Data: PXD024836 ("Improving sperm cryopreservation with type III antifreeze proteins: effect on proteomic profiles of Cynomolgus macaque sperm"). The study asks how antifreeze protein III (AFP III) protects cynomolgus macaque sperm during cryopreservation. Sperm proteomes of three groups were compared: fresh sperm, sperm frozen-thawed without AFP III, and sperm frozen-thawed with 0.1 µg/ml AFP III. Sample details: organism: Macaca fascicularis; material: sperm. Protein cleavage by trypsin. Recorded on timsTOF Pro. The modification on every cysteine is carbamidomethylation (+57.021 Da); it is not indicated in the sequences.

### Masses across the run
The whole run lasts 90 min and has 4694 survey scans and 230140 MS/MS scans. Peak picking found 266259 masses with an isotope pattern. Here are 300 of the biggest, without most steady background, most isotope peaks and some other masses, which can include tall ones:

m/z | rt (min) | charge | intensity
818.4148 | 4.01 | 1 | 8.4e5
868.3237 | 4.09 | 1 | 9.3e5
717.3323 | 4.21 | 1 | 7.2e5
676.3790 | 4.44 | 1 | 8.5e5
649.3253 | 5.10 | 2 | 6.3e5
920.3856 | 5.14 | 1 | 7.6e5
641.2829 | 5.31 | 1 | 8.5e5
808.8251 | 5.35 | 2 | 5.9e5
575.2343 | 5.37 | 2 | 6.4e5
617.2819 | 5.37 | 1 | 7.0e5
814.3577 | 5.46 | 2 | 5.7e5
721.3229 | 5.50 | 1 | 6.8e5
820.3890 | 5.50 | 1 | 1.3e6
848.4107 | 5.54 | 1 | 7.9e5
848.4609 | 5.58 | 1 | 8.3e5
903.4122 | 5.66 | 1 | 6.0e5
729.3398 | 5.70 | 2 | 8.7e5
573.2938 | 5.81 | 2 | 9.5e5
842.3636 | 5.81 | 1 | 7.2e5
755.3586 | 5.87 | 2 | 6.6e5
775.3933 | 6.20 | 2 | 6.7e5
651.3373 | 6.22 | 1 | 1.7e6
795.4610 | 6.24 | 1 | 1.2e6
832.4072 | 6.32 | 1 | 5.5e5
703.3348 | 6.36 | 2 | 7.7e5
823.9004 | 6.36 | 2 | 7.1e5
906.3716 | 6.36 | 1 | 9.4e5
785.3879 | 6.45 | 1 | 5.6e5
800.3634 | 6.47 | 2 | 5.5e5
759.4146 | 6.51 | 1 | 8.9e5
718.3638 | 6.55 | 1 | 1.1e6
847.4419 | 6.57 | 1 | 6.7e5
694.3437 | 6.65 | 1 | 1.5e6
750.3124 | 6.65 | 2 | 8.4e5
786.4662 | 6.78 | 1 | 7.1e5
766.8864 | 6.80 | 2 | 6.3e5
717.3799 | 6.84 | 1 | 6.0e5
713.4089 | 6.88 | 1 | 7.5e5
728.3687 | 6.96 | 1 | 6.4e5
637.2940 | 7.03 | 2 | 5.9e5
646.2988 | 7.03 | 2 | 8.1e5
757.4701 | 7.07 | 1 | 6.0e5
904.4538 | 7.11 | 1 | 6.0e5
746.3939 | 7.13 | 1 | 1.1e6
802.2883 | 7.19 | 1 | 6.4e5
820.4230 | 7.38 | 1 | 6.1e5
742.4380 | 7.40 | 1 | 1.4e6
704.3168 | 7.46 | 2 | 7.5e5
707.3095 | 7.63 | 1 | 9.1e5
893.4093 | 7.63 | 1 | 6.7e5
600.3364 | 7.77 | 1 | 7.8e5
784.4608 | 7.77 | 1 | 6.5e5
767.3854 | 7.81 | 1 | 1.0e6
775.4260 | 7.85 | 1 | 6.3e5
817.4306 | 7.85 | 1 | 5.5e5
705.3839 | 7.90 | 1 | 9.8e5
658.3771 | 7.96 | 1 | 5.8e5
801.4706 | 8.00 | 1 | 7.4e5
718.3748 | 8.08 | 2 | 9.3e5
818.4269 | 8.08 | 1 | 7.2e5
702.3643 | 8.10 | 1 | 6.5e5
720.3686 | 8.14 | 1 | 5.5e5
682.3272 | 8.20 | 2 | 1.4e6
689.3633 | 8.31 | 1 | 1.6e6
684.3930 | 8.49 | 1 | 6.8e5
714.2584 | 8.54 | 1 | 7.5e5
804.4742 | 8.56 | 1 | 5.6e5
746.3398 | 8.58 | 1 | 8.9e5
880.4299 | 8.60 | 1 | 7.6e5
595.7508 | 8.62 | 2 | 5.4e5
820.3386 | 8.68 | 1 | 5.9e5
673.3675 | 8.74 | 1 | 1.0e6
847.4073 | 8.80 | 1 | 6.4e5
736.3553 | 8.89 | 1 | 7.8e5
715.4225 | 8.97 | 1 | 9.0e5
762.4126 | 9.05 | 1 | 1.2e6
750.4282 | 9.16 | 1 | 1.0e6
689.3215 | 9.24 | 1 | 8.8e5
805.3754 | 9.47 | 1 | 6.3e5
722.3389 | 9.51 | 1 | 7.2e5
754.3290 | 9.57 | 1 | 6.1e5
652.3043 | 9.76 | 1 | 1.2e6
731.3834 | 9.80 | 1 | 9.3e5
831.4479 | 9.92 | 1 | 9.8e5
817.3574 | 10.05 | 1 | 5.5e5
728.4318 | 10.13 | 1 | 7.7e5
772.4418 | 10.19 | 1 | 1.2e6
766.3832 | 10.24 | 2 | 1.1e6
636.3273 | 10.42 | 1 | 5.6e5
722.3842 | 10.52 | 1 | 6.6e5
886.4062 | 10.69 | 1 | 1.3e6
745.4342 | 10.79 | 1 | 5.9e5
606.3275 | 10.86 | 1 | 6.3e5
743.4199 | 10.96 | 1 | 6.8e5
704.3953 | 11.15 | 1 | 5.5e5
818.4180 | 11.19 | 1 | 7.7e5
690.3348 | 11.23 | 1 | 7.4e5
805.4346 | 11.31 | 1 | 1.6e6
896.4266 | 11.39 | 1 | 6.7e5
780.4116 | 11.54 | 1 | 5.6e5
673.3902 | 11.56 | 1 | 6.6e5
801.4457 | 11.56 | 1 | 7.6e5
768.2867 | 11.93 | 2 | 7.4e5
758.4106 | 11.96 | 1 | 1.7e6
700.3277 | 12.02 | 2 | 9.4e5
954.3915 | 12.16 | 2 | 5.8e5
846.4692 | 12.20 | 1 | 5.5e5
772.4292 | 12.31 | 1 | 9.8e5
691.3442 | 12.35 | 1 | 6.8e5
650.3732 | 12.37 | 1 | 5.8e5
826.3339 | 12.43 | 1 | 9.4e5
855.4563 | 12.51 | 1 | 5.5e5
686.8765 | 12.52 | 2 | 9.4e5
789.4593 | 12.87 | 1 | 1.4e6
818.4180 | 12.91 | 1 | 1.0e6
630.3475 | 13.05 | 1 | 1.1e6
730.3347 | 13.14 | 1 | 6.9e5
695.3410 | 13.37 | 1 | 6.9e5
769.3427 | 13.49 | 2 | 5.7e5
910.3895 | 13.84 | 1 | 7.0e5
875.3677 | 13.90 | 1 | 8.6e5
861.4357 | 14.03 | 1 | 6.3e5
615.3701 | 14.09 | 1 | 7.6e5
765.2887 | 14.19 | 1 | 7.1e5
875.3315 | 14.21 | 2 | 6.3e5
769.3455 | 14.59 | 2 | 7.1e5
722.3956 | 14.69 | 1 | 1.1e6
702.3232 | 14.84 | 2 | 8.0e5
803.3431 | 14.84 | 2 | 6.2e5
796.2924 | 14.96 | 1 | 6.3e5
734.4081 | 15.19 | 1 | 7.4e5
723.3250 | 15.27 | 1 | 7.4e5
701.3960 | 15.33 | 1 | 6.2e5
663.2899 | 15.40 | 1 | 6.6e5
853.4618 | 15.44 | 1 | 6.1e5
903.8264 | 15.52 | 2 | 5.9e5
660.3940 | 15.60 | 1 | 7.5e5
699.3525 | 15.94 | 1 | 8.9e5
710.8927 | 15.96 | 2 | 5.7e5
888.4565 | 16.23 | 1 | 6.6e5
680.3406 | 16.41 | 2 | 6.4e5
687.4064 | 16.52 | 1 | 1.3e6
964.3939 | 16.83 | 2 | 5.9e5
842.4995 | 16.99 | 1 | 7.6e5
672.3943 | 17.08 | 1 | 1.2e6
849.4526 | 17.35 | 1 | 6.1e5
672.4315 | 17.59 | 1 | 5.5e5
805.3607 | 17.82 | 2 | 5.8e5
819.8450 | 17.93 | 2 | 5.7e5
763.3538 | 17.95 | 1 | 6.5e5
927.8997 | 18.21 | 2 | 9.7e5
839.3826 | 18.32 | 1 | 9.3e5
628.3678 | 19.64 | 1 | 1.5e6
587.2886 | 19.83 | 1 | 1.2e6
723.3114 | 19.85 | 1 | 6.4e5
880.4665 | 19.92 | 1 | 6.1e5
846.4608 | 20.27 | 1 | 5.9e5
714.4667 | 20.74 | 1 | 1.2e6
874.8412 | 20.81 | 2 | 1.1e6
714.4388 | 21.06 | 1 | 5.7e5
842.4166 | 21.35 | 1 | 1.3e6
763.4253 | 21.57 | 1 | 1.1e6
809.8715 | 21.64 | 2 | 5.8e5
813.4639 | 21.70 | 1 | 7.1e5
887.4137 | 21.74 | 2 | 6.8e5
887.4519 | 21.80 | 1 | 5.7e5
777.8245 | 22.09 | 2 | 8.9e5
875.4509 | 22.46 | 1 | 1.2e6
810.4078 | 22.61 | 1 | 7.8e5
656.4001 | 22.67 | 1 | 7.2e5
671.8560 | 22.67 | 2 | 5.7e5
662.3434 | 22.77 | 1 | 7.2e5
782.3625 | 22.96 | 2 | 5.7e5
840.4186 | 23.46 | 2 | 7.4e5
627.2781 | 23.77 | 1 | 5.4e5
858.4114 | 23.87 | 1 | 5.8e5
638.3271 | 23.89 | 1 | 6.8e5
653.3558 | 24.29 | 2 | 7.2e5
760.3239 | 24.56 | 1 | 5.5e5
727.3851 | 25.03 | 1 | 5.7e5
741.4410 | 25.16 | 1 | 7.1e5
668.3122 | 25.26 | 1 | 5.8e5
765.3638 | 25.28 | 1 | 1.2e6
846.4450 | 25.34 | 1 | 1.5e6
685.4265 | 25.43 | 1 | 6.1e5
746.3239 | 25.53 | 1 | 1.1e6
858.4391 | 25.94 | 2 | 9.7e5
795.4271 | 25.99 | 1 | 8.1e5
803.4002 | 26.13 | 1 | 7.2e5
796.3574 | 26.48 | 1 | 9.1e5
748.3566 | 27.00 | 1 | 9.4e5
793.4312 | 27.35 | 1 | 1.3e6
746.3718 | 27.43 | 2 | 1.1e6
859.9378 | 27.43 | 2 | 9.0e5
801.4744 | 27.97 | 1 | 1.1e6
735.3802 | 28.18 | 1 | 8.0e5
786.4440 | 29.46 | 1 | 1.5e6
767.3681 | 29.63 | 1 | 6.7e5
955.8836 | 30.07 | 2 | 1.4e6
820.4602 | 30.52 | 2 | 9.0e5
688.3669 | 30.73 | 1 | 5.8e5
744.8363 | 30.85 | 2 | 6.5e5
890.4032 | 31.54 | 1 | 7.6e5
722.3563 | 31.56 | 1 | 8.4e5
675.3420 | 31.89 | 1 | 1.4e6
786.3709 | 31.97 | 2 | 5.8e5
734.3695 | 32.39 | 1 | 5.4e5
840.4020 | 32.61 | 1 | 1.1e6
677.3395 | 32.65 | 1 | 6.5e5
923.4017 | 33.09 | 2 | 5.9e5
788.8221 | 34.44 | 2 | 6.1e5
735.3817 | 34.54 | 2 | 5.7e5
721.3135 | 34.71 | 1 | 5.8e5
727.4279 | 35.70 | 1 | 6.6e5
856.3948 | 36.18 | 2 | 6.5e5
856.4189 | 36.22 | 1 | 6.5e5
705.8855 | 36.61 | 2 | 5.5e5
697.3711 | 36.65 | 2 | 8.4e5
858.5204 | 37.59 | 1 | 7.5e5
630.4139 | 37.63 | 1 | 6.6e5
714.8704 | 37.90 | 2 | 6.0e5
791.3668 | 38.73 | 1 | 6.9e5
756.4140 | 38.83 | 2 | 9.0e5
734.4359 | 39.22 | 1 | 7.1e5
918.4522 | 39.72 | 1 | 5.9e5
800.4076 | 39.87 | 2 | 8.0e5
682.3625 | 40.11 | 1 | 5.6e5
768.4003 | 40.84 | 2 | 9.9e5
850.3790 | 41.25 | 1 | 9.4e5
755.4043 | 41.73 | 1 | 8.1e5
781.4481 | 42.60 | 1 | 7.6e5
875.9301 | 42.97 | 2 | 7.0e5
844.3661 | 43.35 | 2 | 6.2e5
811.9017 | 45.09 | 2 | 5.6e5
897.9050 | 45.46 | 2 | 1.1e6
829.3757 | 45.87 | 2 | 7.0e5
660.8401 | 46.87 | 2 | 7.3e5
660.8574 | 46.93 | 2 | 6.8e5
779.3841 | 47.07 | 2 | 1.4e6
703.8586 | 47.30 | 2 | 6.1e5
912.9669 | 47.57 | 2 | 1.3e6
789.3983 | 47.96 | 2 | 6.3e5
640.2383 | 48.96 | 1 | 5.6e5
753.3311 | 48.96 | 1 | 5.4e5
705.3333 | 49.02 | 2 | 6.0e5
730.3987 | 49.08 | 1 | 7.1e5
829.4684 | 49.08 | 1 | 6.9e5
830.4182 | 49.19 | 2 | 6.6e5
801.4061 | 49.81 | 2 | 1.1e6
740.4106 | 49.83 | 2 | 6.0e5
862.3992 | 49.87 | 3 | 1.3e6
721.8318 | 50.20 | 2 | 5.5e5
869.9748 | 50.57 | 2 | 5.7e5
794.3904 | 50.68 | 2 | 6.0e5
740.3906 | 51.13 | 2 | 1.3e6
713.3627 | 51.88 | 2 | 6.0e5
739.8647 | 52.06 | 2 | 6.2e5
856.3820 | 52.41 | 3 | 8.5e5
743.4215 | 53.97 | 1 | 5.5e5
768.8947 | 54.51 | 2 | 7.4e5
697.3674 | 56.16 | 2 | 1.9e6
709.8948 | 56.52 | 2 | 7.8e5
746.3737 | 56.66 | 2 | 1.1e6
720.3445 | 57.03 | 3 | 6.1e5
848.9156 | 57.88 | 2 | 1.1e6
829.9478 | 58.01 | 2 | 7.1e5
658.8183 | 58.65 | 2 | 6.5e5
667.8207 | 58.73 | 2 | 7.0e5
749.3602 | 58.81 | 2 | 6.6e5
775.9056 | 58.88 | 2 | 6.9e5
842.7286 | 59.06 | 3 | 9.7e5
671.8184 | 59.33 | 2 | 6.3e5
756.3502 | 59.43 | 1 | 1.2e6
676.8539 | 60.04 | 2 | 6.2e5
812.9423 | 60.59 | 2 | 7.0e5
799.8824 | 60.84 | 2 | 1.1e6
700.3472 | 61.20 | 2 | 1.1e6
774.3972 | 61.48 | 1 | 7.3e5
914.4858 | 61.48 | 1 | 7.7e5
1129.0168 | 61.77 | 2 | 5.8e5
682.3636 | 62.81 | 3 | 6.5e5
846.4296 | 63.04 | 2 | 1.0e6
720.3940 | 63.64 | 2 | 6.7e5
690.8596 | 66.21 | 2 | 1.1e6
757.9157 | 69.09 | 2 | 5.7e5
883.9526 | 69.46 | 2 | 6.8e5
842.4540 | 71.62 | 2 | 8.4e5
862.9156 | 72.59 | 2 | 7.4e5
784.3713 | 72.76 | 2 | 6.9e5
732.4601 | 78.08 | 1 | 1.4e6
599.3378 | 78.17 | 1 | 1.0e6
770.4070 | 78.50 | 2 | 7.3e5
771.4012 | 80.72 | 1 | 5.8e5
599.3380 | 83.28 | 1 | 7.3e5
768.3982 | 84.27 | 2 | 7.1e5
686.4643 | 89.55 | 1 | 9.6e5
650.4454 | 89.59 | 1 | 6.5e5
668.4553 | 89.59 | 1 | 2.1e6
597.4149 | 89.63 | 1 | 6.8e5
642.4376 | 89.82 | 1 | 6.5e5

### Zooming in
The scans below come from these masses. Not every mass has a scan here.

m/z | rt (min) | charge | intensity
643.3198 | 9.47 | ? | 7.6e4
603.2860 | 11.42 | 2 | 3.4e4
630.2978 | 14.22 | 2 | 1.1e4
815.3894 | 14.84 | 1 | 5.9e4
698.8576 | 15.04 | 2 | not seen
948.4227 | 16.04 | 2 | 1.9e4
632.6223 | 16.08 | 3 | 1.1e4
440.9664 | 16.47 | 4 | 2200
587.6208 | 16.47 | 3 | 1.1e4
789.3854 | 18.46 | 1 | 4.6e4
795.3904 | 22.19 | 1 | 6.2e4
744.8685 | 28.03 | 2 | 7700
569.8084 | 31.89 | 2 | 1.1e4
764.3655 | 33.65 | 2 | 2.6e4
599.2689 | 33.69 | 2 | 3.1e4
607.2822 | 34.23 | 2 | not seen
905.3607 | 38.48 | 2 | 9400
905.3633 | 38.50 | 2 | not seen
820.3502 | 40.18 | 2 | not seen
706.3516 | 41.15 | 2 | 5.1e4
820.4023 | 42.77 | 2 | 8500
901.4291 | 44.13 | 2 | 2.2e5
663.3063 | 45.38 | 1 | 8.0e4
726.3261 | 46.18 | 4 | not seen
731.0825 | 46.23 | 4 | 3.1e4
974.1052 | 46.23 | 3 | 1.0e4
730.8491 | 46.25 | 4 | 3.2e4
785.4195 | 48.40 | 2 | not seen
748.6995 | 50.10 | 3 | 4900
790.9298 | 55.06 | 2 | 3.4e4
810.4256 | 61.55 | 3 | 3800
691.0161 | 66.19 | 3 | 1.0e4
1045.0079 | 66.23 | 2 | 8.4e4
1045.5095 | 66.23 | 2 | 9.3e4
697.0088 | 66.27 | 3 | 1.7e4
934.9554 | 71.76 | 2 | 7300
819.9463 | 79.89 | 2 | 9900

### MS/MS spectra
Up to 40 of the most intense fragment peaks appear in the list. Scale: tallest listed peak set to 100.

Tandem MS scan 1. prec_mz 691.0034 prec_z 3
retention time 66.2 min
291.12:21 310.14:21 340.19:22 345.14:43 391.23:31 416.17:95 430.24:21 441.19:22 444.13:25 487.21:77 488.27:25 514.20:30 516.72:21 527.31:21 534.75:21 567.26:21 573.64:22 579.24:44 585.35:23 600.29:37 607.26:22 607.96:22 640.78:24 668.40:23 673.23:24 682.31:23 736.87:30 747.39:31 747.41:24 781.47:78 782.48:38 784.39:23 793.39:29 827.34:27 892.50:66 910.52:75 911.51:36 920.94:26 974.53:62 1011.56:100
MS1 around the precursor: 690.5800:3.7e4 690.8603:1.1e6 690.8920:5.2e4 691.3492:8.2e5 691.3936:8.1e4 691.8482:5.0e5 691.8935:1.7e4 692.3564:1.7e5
Candidate: SEQAALCNWTELT(-h2o)PEVLK (fairly high, 85%) or another sequence or form (very low, 15%)
Fragment matches: b3 (345.14); y7++ (391.23); b4 (416.17); b5 (487.21); y5 (585.35); b6 (600.29); y6 (668.40); y7 (781.47); y13-NH3++ (784.39); y8-H2O (892.50); y8 (910.52); y9 (1011.56)

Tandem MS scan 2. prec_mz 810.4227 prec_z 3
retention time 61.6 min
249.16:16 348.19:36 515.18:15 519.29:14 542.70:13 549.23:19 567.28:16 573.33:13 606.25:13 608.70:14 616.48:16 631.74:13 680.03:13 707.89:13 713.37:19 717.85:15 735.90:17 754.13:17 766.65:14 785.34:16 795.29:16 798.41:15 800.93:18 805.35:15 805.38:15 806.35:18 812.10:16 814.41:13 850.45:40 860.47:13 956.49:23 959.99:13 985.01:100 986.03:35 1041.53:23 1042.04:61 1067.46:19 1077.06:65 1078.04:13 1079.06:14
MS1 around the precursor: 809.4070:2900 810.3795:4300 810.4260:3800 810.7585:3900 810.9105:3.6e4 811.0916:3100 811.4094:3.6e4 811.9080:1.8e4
Candidate: IYAIGDVVEGRPELTPTAIMAGR (very low, 35%) or another sequence or form (medium, 65%)
Fragment matches: a2 (249.16); b3 (348.19); b15-H2O++ (798.41); y18++ (956.49); y19++ (985.01); y21++ (1077.06)

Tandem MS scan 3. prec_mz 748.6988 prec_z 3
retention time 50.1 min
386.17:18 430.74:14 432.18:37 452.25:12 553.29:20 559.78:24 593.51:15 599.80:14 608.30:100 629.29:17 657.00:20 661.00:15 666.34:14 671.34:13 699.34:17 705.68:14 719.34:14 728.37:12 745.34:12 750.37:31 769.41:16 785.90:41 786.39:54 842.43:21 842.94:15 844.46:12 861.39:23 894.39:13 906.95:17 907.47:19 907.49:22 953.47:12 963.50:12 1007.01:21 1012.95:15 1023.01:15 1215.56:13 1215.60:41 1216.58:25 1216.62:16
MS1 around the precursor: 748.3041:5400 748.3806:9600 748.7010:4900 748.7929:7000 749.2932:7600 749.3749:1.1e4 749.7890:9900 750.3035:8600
Candidate: MTAQELANGIPDSGHLYASIR (fairly high, 90%)
Fragment matches: b4 (432.18); y10++ (559.78); y11-NH3++ (599.80); y11++ (608.30); b7 (745.34); y14++ (750.37); y15++ (785.90); y15++ isotope (786.39); y16++ (842.43); y17++ (906.95); y11 (1215.60)

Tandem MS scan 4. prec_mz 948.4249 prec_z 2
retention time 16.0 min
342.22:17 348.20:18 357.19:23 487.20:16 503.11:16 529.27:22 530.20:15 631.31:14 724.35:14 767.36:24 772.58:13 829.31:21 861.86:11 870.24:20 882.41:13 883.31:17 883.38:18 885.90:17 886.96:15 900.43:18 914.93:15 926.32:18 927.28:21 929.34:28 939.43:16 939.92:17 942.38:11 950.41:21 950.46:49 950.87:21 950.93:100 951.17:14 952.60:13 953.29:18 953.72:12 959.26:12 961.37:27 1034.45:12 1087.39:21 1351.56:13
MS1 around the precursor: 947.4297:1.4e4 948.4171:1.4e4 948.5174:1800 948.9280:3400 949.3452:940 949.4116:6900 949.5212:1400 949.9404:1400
Candidate: KPMSWHDNLEEPADAR (fairly high, 90%)
Fragment matches: y5 (529.27); b6 (767.36); b7 (882.41); y8 (900.43); parent-H2O++ (939.43); parent-NH3++ (939.92)

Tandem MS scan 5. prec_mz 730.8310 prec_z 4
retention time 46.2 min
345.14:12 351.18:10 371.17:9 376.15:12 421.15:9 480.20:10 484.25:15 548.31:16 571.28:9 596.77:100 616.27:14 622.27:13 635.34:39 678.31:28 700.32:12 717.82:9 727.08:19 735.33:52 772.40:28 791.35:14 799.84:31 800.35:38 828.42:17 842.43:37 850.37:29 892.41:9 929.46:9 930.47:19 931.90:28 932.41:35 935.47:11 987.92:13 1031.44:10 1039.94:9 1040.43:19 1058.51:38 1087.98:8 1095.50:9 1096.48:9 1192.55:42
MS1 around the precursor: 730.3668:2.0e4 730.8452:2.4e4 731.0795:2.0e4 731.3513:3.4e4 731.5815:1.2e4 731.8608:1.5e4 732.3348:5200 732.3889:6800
Candidate: TEKPCLLSEYTENYPCYHSYLPR (high, 99%)
Fragment matches: int. TEN (345.14); int. PCL (371.17); int. YPC (421.15); int. PCLL (484.25); y4 (548.31); int. PCLLS (571.28); y9++ (596.77); b5 (616.27); y5 (635.34); y10++ (678.31); int. PCLLSE (700.32); b12-NH3++ (717.82); y11++ (735.33); y6 (772.40); y12++ (799.84); b7 (842.43); y13++ (850.37); b8 (929.46); y14++ (931.90); y14++ isotope (932.41); y7 (935.47); y16++ (1039.94); b9 (1058.51); y8 (1095.50); y17++ (1096.48); y9 (1192.55)

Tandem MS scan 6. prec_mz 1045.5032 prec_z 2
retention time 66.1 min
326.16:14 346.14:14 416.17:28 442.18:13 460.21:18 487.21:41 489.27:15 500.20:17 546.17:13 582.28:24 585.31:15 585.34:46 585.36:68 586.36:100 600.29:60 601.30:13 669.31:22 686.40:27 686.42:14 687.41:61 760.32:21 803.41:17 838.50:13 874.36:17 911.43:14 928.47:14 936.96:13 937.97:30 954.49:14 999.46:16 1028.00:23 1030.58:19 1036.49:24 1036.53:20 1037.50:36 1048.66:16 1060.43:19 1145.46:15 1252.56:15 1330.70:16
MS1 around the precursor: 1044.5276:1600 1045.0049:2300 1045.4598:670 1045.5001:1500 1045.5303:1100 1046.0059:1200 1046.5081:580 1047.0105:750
Candidate: SEQAALCNWTELTPEVLK via the M+1 peak (low, 45%) or SEQAALCN(deam)WTELTPEVLK (very low, 10%) or another sequence or form (low, 45%)
Fragment matches (first sequence): b4 (416.17); b5 (487.21); b6-H2O (582.28); y5 (585.36); y5 isotope (586.36); b6 (600.29); y6 (686.42); b7 (760.32); b8 (874.36); y16-NH3++ (928.47); y16++ (936.96); parent-NH3++ (1036.49); b9 (1060.43)

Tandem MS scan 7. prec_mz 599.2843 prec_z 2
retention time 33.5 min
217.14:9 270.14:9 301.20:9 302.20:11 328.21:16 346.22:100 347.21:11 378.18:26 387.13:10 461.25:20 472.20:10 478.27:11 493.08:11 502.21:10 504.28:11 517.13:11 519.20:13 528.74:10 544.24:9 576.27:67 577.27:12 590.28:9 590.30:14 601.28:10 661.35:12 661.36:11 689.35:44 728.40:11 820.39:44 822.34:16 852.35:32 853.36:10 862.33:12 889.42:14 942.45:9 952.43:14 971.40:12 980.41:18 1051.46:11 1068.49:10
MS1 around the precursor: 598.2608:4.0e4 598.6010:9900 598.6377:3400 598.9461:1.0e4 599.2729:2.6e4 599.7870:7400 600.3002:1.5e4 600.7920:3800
Candidate: unidentified

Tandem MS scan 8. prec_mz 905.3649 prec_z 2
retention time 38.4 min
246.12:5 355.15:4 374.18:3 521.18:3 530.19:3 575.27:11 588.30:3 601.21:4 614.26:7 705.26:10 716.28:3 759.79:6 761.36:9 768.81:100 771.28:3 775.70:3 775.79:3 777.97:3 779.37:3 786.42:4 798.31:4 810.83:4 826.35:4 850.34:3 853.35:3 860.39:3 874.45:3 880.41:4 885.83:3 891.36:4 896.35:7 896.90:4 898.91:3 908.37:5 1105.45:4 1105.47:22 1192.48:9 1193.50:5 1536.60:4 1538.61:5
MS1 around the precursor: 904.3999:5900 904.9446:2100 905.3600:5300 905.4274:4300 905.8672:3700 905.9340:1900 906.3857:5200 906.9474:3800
Candidate: CLPSCSPSCWDLDGR (fairly high, 85%) or another sequence or form (very low, 15%)
Fragment matches: a2 (246.12); y5 (575.27); b6 (705.26); y13-H2O++ (759.79); y6 (761.36); y13++ (768.81); parent-H2O++ (896.35); y9 (1105.47); y10 (1192.48); y13 (1536.60)

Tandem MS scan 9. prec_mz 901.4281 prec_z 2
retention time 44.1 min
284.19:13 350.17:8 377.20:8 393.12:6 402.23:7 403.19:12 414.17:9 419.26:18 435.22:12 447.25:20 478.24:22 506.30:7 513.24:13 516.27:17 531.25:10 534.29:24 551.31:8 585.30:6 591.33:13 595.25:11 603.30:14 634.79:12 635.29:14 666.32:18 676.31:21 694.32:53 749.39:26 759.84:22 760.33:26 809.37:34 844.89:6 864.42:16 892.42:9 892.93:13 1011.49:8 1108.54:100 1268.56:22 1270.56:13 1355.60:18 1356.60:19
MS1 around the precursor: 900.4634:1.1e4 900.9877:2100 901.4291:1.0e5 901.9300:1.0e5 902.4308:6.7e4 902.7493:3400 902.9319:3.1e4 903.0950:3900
Candidate: IAVYSCPFDGTITETK (high, 99%)
Fragment matches: b3 (284.19); int. VYS (350.17); y3 (377.20); a4 (419.26); b4 (447.25); y4 (478.24); b5-H2O (516.27); b5 (534.29); y5 (591.33); y11++ (634.79); y11++ isotope (635.29); a6 (666.32); b6-H2O (676.31); b6 (694.32); y7 (749.39); y13++ (759.84); y13++ isotope (760.33); y14++ (809.37); y15++ (844.89); y8 (864.42); parent-H2O++ (892.42); parent-H2O++ isotope (892.93); y9 (1011.49); y10 (1108.54); y11 (1268.56); y12 (1355.60); y12 isotope (1356.60)

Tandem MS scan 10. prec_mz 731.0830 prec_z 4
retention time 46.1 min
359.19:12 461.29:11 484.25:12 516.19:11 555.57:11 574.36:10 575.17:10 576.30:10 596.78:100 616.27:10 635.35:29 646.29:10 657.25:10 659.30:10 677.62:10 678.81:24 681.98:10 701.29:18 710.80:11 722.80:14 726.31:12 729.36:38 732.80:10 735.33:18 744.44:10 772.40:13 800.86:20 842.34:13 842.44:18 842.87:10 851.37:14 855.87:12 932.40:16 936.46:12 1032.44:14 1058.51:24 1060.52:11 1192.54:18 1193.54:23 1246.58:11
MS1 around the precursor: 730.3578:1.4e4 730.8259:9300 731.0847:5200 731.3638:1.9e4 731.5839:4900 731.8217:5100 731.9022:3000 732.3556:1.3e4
Candidate: TEKPCLLSEYTENYPCYHSYLPR via the M+1 peak (fairly high, 85%) or another sequence or form (very low, 15%)
Fragment matches: b3 (359.19); y9++ (596.78); b5 (616.27); y5 (635.35); b6 (729.36); y11++ (735.33); y6 (772.40); b7 (842.44); b9 (1058.51); y9 (1192.54); y9 isotope (1193.54)

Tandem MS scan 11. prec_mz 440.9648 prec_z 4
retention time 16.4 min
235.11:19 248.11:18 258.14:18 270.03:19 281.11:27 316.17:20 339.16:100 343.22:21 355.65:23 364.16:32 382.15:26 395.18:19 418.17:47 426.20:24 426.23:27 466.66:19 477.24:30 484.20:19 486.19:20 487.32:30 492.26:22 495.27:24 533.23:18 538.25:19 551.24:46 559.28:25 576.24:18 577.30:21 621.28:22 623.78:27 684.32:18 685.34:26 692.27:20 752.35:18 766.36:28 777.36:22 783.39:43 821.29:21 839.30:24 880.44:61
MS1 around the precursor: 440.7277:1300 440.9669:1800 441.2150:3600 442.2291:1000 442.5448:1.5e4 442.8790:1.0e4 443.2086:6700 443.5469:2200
Candidate: unknown

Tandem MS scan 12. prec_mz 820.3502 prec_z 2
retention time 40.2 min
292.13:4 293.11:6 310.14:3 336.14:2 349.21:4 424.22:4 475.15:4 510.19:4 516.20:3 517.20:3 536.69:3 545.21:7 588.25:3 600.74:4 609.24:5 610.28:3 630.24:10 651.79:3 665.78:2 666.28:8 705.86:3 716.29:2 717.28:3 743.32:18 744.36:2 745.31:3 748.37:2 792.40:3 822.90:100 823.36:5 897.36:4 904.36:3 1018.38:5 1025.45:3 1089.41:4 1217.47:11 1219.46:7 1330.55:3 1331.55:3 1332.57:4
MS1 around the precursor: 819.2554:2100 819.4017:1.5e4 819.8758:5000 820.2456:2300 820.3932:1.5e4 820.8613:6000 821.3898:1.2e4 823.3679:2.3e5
Candidate: HCFANICDAQIQY (high, 99%)
Fragment matches: y2-H2O (292.13); y2-NH3 (293.11); y2 (310.14); int. CDAQ (475.15); b4 (516.20); b9-NH3++ (536.69); b9++ (545.21); b10++ (609.24); b5 (630.24); b11++ (665.78); b6 (743.32); y7 (897.36); b8 (1018.38); b9 (1089.41); b10 (1217.47); b11 (1330.55); b11 isotope (1331.55)

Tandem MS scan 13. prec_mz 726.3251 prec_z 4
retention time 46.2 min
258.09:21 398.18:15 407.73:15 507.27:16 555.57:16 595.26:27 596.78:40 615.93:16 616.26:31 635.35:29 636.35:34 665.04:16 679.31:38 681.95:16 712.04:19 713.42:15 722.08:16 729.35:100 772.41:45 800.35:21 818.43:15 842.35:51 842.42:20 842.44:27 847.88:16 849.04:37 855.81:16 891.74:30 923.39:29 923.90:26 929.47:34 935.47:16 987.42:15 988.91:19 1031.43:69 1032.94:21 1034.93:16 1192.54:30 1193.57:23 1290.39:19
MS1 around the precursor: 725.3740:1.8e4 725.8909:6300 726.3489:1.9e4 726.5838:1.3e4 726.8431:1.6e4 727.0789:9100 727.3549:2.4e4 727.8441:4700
Candidate: TEKPCLLSEYT(-h2o)ENYPCYHSYLPR (very low, 20%) or TEKPCLLSEYTE(-h2o)NYPCYHSYLPR (very low, 10%) or TEKPCLLSE(-h2o)YTENYPCYHSYLPR (very low, 10%) or another sequence or form (low, 60%)
Fragment matches (first sequence): y9+++ (398.18); y9++ (596.78); y5 (635.35); parent-NH3++++ (722.08); b6 (729.35); y6 (772.41); b7 (842.44); b8 (929.47); y7 (935.47); y15++ (987.42); y9 (1192.54)

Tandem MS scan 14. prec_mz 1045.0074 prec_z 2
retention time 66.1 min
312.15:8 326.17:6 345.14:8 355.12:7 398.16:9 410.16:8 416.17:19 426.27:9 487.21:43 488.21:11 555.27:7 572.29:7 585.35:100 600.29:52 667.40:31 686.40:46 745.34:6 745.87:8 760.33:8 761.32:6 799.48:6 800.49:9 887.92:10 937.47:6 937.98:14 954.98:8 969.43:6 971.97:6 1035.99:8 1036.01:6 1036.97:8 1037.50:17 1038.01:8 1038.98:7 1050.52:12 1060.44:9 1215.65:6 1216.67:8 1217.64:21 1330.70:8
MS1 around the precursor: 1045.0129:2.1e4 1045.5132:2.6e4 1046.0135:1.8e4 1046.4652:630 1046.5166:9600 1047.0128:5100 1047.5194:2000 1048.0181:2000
Relative to scan 1, the neutral mass is about 18.01 Da heavier. Recurring here: that scan's b3, b4, b5, b6 and y5. Moved by the same mass: that scan's y6 to 686.40, y7 to 799.48.
Candidate: SEQAALCNWTELTPEVLK (high, 99%)
Fragment matches: int. PEV (326.17); b3 (345.14); b4-H2O (398.16); b4 (416.17); b5 (487.21); a6 (572.29); y5 (585.35); b6 (600.29); y6 (686.40); b7 (760.33); y7 (799.48); parent-H2O++ (1036.01); b9 (1060.44); y10 (1215.65)

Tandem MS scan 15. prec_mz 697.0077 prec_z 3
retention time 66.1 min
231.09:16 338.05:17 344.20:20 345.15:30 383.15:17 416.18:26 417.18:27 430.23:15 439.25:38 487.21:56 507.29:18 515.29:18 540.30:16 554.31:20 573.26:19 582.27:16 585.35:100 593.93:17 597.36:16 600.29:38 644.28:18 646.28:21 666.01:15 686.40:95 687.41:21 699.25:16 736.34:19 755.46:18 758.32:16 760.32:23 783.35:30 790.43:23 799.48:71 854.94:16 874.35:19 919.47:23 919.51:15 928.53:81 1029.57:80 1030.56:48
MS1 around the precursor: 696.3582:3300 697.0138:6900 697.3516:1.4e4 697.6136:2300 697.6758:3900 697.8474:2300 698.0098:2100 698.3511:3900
The same neutral mass as scan 14, at another charge and at about the same time. Recurring here: that scan's b4, b5, b6, b7, y5, y6 and y7.
Candidate: SEQAALCNWTELTPEVLK (high, 99%)
Fragment matches: int. TE (231.09); b4 (416.18); int. PEVL (439.25); b5 (487.21); y9++ (515.29); b6-H2O (582.27); y5 (585.35); b6 (600.29); y6 (686.40); y12-H2O++ (736.34); b7 (760.32); y7 (799.48); b8 (874.35); y8 (928.53); y9 (1029.57)

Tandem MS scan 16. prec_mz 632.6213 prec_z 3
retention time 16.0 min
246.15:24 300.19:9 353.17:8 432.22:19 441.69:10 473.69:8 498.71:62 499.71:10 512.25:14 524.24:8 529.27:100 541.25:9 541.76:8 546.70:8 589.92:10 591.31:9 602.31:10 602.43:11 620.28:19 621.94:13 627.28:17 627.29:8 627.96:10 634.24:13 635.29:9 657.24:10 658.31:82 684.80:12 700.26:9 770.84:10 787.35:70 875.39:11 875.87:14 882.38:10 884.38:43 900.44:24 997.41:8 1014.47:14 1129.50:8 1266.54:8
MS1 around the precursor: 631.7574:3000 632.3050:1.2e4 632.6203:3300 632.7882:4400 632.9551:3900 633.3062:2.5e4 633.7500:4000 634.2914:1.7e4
Candidate: KPMSWHDNLEEPADAR (high, 99%)
Fragment matches: y2 (246.15); y4 (432.22); b7++ (441.69); b8++ (498.71); y5 (529.27); y15+++ (589.92); y6 (658.31); y7 (787.35); y15-NH3++ (875.87); b7 (882.38); y15++ (884.38); y8 (900.44); y9 (1014.47); y10 (1129.50); y11 (1266.54)

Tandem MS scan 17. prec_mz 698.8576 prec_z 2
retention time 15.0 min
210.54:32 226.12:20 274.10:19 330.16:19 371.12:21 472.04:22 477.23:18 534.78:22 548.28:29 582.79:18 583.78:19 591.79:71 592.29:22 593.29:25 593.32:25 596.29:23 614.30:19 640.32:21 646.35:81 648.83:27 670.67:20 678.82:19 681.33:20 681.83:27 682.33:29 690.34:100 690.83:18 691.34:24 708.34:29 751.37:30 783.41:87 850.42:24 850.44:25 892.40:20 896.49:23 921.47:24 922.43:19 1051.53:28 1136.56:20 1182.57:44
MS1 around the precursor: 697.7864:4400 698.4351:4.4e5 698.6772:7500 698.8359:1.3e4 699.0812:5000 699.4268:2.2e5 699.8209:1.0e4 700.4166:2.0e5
Candidate: TLDNGLHVASQNK (high, 99%)
Fragment matches: b3 (330.16); y11-H2O++ (582.79); y11++ (591.79); b6-H2O (596.29); b6 (614.30); y6 (646.35); parent-NH3++ (690.34); b7 (751.37); y7 (783.41); b8 (850.44); y8 (896.49); b9 (921.47); b11 (1136.56); y11 (1182.57)

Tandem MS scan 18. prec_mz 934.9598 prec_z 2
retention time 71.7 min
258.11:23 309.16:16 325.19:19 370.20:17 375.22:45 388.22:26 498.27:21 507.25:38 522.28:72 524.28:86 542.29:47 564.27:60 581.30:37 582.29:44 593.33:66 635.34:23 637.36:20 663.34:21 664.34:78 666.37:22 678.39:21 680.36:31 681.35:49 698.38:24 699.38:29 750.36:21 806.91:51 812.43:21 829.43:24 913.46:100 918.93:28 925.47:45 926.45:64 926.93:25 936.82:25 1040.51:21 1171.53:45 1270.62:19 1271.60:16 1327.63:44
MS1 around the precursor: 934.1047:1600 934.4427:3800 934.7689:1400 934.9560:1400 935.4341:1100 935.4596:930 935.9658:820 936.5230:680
Candidate: EQLK(carb)GVMDNFAAFVEK (fairly high, 90%)
Fragment matches: b2 (258.11); y3 (375.22); y4 (522.28); b4-H2O (524.28); b4 (542.29); b5-H2O (581.30); b5-NH3 (582.29); y5 (593.33); b6-H2O (680.36); b6-NH3 (681.35); b6 (698.38); b7 (829.43); y8 (925.47); parent-NH3++ (926.45); y9 (1040.51); y10 (1171.53); y11 (1270.62); y12 (1327.63)

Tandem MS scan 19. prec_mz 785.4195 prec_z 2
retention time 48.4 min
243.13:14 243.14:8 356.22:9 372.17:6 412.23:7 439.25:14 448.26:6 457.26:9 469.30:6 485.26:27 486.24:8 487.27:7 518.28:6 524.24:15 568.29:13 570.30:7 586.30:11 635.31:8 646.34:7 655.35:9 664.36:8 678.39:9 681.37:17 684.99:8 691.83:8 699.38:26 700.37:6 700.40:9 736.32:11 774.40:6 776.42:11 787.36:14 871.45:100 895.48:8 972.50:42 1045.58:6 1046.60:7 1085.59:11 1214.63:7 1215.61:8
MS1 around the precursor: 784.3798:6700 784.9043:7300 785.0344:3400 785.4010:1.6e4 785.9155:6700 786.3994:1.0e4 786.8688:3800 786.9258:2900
Candidate: LELELTPQGTLAER (high, 99%)
Fragment matches: b2 (243.13); b3 (356.22); a4 (457.26); b4 (485.26); y6 (646.34); y12-H2O++ (655.35); y12++ (664.36); b6-H2O (681.37); b6 (699.38); y7 (774.40); parent-H2O++ (776.42); y8 (871.45); y9 (972.50); y10 (1085.59); y11 (1214.63)

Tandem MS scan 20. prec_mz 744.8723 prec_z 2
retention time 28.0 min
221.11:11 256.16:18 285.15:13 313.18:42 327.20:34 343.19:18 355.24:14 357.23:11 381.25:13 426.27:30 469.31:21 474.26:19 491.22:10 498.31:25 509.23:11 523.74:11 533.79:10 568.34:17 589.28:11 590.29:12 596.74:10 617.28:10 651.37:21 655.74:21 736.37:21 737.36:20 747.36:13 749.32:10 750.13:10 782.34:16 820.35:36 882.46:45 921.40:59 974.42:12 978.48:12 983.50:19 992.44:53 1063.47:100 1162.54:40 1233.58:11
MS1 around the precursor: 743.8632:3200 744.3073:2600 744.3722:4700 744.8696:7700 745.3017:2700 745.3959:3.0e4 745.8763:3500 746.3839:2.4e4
Candidate: AALAVAATACDVEAR (high, 99%)
Fragment matches: b3 (256.16); int. AVAA (313.18); b4 (327.20); b5 (426.27); y4 (474.26); b7 (568.34); y5 (589.28); b8-H2O (651.37); y6 (749.32); y7 (820.35); y8 (921.40); y9-H2O (974.42); y9 (992.44); y10 (1063.47); y11 (1162.54); y12 (1233.58)

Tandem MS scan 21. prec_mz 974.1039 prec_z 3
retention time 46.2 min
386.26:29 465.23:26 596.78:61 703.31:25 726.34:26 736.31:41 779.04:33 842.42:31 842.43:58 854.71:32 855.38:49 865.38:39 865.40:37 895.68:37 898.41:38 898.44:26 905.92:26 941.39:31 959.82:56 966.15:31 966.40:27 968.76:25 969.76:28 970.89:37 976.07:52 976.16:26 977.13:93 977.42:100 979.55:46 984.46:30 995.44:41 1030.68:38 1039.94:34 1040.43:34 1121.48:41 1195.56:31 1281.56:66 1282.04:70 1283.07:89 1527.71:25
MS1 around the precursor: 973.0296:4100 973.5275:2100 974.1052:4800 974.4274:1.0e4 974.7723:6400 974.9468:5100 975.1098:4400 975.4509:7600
The same neutral mass as scan 5, in a different charge state and at about the same time. Recurring here: that scan's b7, y9++ and y16++.
Candidate: TEKPCLLSEYTENYPCYHSYLPR (low, 60%) or another sequence or form (low, 40%)
Fragment matches: y9++ (596.78); b12++ (726.34); b7 (842.43); y20+++ (854.71); y16++ (1039.94); y20++ (1281.56)

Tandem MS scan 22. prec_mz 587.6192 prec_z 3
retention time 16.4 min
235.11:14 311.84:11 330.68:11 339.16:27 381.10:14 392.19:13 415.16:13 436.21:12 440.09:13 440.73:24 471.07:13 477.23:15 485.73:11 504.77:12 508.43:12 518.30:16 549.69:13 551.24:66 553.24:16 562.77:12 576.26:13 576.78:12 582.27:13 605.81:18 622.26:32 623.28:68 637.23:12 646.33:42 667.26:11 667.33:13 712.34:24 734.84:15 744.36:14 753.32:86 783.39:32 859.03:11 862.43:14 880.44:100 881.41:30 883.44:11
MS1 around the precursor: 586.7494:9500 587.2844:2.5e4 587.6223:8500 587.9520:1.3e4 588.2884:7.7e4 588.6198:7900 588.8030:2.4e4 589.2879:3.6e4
Candidate: QD(-h2o)LPDAMKPHEIQEK (very low, 25%) or QDLPD(-h2o)AMKPHEIQEK (very low, 15%) or another sequence or form (low, 60%)
Fragment matches (first sequence): int. PH (235.11); b3 (339.16); y6++ (392.19); b4 (436.21); y7++ (440.73); y8++ (504.77); b5 (551.24); y10++ (605.81); y5 (646.33); b13-NH3++ (734.84); b7 (753.32); y6 (783.39); y7-H2O (862.43); y7 (880.44); b8 (881.41)

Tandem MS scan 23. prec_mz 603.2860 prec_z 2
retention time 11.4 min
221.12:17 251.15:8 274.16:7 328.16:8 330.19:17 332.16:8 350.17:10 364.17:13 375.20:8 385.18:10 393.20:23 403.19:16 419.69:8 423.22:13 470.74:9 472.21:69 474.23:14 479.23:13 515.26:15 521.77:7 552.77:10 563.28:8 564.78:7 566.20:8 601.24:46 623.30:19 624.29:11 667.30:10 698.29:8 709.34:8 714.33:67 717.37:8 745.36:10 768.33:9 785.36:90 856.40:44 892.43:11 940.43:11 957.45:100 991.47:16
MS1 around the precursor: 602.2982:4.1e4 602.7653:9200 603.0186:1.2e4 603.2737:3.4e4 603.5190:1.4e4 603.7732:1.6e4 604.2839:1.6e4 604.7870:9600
Candidate: TFTAALEHCR (high, 99%)
Fragment matches: a2 (221.12); b3-H2O (332.16); b3 (350.17); b4-H2O (403.19); y7-H2O++ (419.69); y3 (472.21); b5-H2O (474.23); y8++ (479.23); y9++ (552.77); y4 (601.24); y5 (714.33); y6-NH3 (768.33); y6 (785.36); y7 (856.40); y8-NH3 (940.43); y8 (957.45)

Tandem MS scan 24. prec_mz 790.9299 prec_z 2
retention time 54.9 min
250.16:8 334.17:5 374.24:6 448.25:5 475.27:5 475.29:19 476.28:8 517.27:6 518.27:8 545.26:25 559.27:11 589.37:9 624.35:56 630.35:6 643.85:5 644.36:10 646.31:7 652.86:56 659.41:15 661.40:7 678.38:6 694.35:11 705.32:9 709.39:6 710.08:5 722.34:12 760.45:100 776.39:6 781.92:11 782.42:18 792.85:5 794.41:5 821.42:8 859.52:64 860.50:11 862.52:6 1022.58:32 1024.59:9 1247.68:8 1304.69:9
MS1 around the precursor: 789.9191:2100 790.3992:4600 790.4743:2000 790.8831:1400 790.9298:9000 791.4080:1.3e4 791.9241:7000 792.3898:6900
Candidate: YLGPQYVTAITNLK (high, 99%)
Fragment matches: b3 (334.17); y3 (374.24); y4 (475.29); b5 (559.27); y11++ (624.35); y12-H2O++ (643.85); y12++ (652.86); y6 (659.41); a6 (694.35); b6-NH3 (705.32); y13++ (709.39); b6 (722.34); y7 (760.45); parent-H2O++ (781.92); parent-NH3++ (782.42); b7 (821.42); y8 (859.52); y9 (1022.58); y11 (1247.68); y12 (1304.69)

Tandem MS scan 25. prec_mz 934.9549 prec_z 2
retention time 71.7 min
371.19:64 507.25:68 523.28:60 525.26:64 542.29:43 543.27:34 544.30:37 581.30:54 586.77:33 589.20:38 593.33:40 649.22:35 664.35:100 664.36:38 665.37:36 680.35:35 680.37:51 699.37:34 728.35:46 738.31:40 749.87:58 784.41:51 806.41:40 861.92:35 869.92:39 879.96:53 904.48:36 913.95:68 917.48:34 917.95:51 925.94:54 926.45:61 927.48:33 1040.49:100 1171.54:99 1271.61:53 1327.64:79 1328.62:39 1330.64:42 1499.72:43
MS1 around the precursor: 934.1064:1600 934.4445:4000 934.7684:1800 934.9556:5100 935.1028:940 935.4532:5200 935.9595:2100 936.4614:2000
Same precursor as scan 18 and at about the same time. The peaks in common include that scan's b4, y5, y9, y10 and y12.
Candidate: EQLK(carb)GVMDNFAAFVEK (fairly high, 90%)
Fragment matches: b3 (371.19); b4-NH3 (525.26); b4 (542.29); b5-H2O (581.30); y5 (593.33); y6 (664.36); b6-H2O (680.37); y13++ (749.87); y14++ (806.41); b15++ (861.92); parent-H2O++ (925.94); parent-NH3++ (926.45); y9 (1040.49); y10 (1171.54); y12 (1327.64); b12-NH3 (1330.64)

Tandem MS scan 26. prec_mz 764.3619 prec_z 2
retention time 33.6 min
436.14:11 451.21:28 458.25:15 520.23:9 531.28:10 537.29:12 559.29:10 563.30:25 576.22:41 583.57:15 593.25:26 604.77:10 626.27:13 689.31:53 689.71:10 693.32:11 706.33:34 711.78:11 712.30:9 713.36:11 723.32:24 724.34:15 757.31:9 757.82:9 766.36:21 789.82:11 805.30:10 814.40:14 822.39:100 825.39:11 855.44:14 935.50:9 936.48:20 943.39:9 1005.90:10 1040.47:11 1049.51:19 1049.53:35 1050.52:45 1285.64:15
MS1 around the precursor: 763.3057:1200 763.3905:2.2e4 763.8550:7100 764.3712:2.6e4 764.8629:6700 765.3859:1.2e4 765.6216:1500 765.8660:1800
Candidate: LSDYNIVCSSEIK (fairly high, 90%)
Fragment matches: y4-H2O (458.25); y5 (563.30); b5-NH3 (576.22); b5 (593.25); b6-NH3 (689.31); b6 (706.33); y6 (723.32); y7 (822.39); y9 (1049.53)

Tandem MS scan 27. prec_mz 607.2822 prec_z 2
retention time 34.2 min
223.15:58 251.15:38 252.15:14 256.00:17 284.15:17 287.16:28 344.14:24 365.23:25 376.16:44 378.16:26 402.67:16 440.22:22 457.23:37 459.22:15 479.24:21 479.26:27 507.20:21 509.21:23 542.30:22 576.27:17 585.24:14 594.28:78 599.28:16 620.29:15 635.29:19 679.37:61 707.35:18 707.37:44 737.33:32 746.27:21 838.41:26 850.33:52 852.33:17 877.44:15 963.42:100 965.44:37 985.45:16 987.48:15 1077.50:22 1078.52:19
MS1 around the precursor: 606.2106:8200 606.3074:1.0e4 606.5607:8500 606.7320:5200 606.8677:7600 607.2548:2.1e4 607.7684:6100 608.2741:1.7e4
Candidate: none found

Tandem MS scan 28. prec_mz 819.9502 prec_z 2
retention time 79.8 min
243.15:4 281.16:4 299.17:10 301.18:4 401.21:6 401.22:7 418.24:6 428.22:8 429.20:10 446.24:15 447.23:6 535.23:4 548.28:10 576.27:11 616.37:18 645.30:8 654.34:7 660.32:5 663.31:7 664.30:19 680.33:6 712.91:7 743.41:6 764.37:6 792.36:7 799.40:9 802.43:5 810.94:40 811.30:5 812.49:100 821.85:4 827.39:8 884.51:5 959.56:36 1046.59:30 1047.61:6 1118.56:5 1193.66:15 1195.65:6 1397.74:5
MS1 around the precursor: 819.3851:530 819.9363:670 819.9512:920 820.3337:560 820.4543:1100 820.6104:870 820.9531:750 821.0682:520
Candidate: QLGFFSFPVTQVLR (high, 99%)
Fragment matches: b3-H2O (281.16); b3 (299.17); a4 (418.24); b4-H2O (428.22); b4-NH3 (429.20); b4 (446.24); b5-NH3 (576.27); y5 (616.37); b6-NH3 (663.31); b6 (680.33); parent-H2O++ (810.94); y7 (812.49); y8 (959.56); y9 (1046.59); y10 (1193.66); y12 (1397.74)

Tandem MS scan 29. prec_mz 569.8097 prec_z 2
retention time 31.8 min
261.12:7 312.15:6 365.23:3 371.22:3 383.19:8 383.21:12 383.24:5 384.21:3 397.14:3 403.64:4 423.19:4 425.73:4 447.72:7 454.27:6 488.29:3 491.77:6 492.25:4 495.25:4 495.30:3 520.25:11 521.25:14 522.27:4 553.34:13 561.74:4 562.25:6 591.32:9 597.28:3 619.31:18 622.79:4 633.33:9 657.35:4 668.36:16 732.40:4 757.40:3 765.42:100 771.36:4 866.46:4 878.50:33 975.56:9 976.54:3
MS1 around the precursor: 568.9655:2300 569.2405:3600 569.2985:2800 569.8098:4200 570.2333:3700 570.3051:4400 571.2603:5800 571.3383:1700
Candidate: YPLPDVAHVK (high, 99%)
Fragment matches: b2 (261.12); y3-H2O (365.23); int. PDVA (383.19); y7++ (383.21); y3 (383.24); y4 (454.27); y9++ (488.29); int. PDVAH (520.25); y5 (553.34); int. PDVAHV (619.31); y6 (668.36); y7 (765.42); y8 (878.50); y9 (975.56)

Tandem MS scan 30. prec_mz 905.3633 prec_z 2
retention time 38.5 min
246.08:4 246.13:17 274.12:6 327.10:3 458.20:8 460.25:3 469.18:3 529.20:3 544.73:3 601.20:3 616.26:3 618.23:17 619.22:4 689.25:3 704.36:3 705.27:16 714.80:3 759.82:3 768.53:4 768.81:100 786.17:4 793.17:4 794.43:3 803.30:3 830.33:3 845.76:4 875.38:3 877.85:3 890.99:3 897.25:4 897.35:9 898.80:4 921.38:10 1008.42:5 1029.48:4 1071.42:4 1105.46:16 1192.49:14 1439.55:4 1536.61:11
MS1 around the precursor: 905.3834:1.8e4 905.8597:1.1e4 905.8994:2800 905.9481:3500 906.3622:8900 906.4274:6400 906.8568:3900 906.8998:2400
Same precursor as scan 8 and at about the same time. The peaks in common include scan 8's b6, y9, y10, y13 and y13++.
Candidate: CLPSCSPSCWDLDGR (high, 99%)
Fragment matches: a2 (246.13); b2 (274.12); b4 (458.20); y4 (460.25); int. PSCSP (529.20); y9-NH3++ (544.73); b5 (618.23); b6 (705.27); y13++ (768.81); y7 (921.38); y8 (1008.42); y9 (1105.46); y10 (1192.49); y12 (1439.55); y13 (1536.61)

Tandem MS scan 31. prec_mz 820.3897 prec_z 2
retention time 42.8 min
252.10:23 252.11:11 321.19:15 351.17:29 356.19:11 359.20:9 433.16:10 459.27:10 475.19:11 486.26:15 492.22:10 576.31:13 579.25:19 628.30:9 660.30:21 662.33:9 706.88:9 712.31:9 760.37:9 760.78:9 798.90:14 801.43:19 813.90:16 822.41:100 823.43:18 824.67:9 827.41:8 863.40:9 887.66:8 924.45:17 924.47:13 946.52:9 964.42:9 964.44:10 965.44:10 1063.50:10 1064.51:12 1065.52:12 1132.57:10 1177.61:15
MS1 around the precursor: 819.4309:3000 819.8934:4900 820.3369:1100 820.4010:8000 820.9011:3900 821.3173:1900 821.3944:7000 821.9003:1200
Candidate: GFVCIVTNVASQCGK (fairly high, 90%)
Fragment matches: y4-NH3 (475.19); y4 (492.22); y5 (579.25); y12-NH3++ (660.30); y8 (863.40); y9 (964.44); y9 isotope (965.44); y10 (1063.50); y10 isotope (1064.51); y10 2nd isotope (1065.52)

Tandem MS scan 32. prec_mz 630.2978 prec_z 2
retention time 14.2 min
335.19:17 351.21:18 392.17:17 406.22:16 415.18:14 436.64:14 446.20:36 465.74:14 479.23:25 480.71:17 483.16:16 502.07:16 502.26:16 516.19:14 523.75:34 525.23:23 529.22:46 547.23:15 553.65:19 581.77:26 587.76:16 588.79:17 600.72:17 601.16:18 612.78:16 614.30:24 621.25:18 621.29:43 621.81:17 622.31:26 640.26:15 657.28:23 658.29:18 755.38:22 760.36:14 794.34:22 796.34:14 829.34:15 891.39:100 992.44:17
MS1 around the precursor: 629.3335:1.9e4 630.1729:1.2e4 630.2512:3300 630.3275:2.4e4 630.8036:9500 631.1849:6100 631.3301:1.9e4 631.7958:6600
Candidate: PLGTPHQHGCR (high, 99%)
Fragment matches: b4-H2O (351.21); y3 (392.17); y7++ (446.20); y9++ (525.23); y4 (529.22); y10++ (581.77); parent-H2O++ (621.29); y5-NH3 (640.26); y5 (657.28); y6 (794.34); y7 (891.39); y8 (992.44)

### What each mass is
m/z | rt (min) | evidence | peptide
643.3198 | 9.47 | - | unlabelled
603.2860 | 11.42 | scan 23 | TFTAALEHCR
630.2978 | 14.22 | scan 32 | PLGTPHQHGCR
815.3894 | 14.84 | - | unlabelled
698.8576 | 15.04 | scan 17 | TLDNGLHVASQNK
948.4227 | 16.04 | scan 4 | KPMSWHDNLEEPADAR
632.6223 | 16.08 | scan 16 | KPMSWHDNLEEPADAR
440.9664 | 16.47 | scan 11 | unlabelled
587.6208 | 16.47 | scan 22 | QD(-h2o)LPDAMKPHEIQEK (only a guess)
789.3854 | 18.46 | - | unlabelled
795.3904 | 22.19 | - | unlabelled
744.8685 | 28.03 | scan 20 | AALAVAATACDVEAR
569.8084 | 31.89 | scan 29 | YPLPDVAHVK
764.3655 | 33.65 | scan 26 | LSDYNIVCSSEIK
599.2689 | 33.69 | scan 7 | unlabelled
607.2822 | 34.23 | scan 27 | unlabelled
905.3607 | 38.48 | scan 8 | CLPSCSPSCWDLDGR
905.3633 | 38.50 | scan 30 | CLPSCSPSCWDLDGR
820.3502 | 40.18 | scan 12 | HCFANICDAQIQY
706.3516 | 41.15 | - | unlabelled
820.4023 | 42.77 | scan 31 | GFVCIVTNVASQCGK
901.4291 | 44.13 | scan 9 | IAVYSCPFDGTITETK
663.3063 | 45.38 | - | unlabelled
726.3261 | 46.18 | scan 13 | TEKPCLLSEYT(-h2o)ENYPCYHSYLPR (only a guess)
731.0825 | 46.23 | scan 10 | TEKPCLLSEYTENYPCYHSYLPR via the M+1 peak
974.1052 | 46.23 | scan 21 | TEKPCLLSEYTENYPCYHSYLPR (uncertain)
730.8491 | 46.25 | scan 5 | TEKPCLLSEYTENYPCYHSYLPR
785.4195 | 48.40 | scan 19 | LELELTPQGTLAER
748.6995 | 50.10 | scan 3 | MTAQELANGIPDSGHLYASIR
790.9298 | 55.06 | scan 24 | YLGPQYVTAITNLK
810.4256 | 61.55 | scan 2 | IYAIGDVVEGRPELTPTAIMAGR (only a guess)
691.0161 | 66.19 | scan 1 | SEQAALCNWTELT(-h2o)PEVLK
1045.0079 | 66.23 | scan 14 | SEQAALCNWTELTPEVLK
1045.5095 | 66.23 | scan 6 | SEQAALCNWTELTPEVLK via the M+1 peak (only a guess)
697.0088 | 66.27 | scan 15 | SEQAALCNWTELTPEVLK
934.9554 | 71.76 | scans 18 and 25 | EQLK(carb)GVMDNFAAFVEK
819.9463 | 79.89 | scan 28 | QLGFFSFPVTQVLR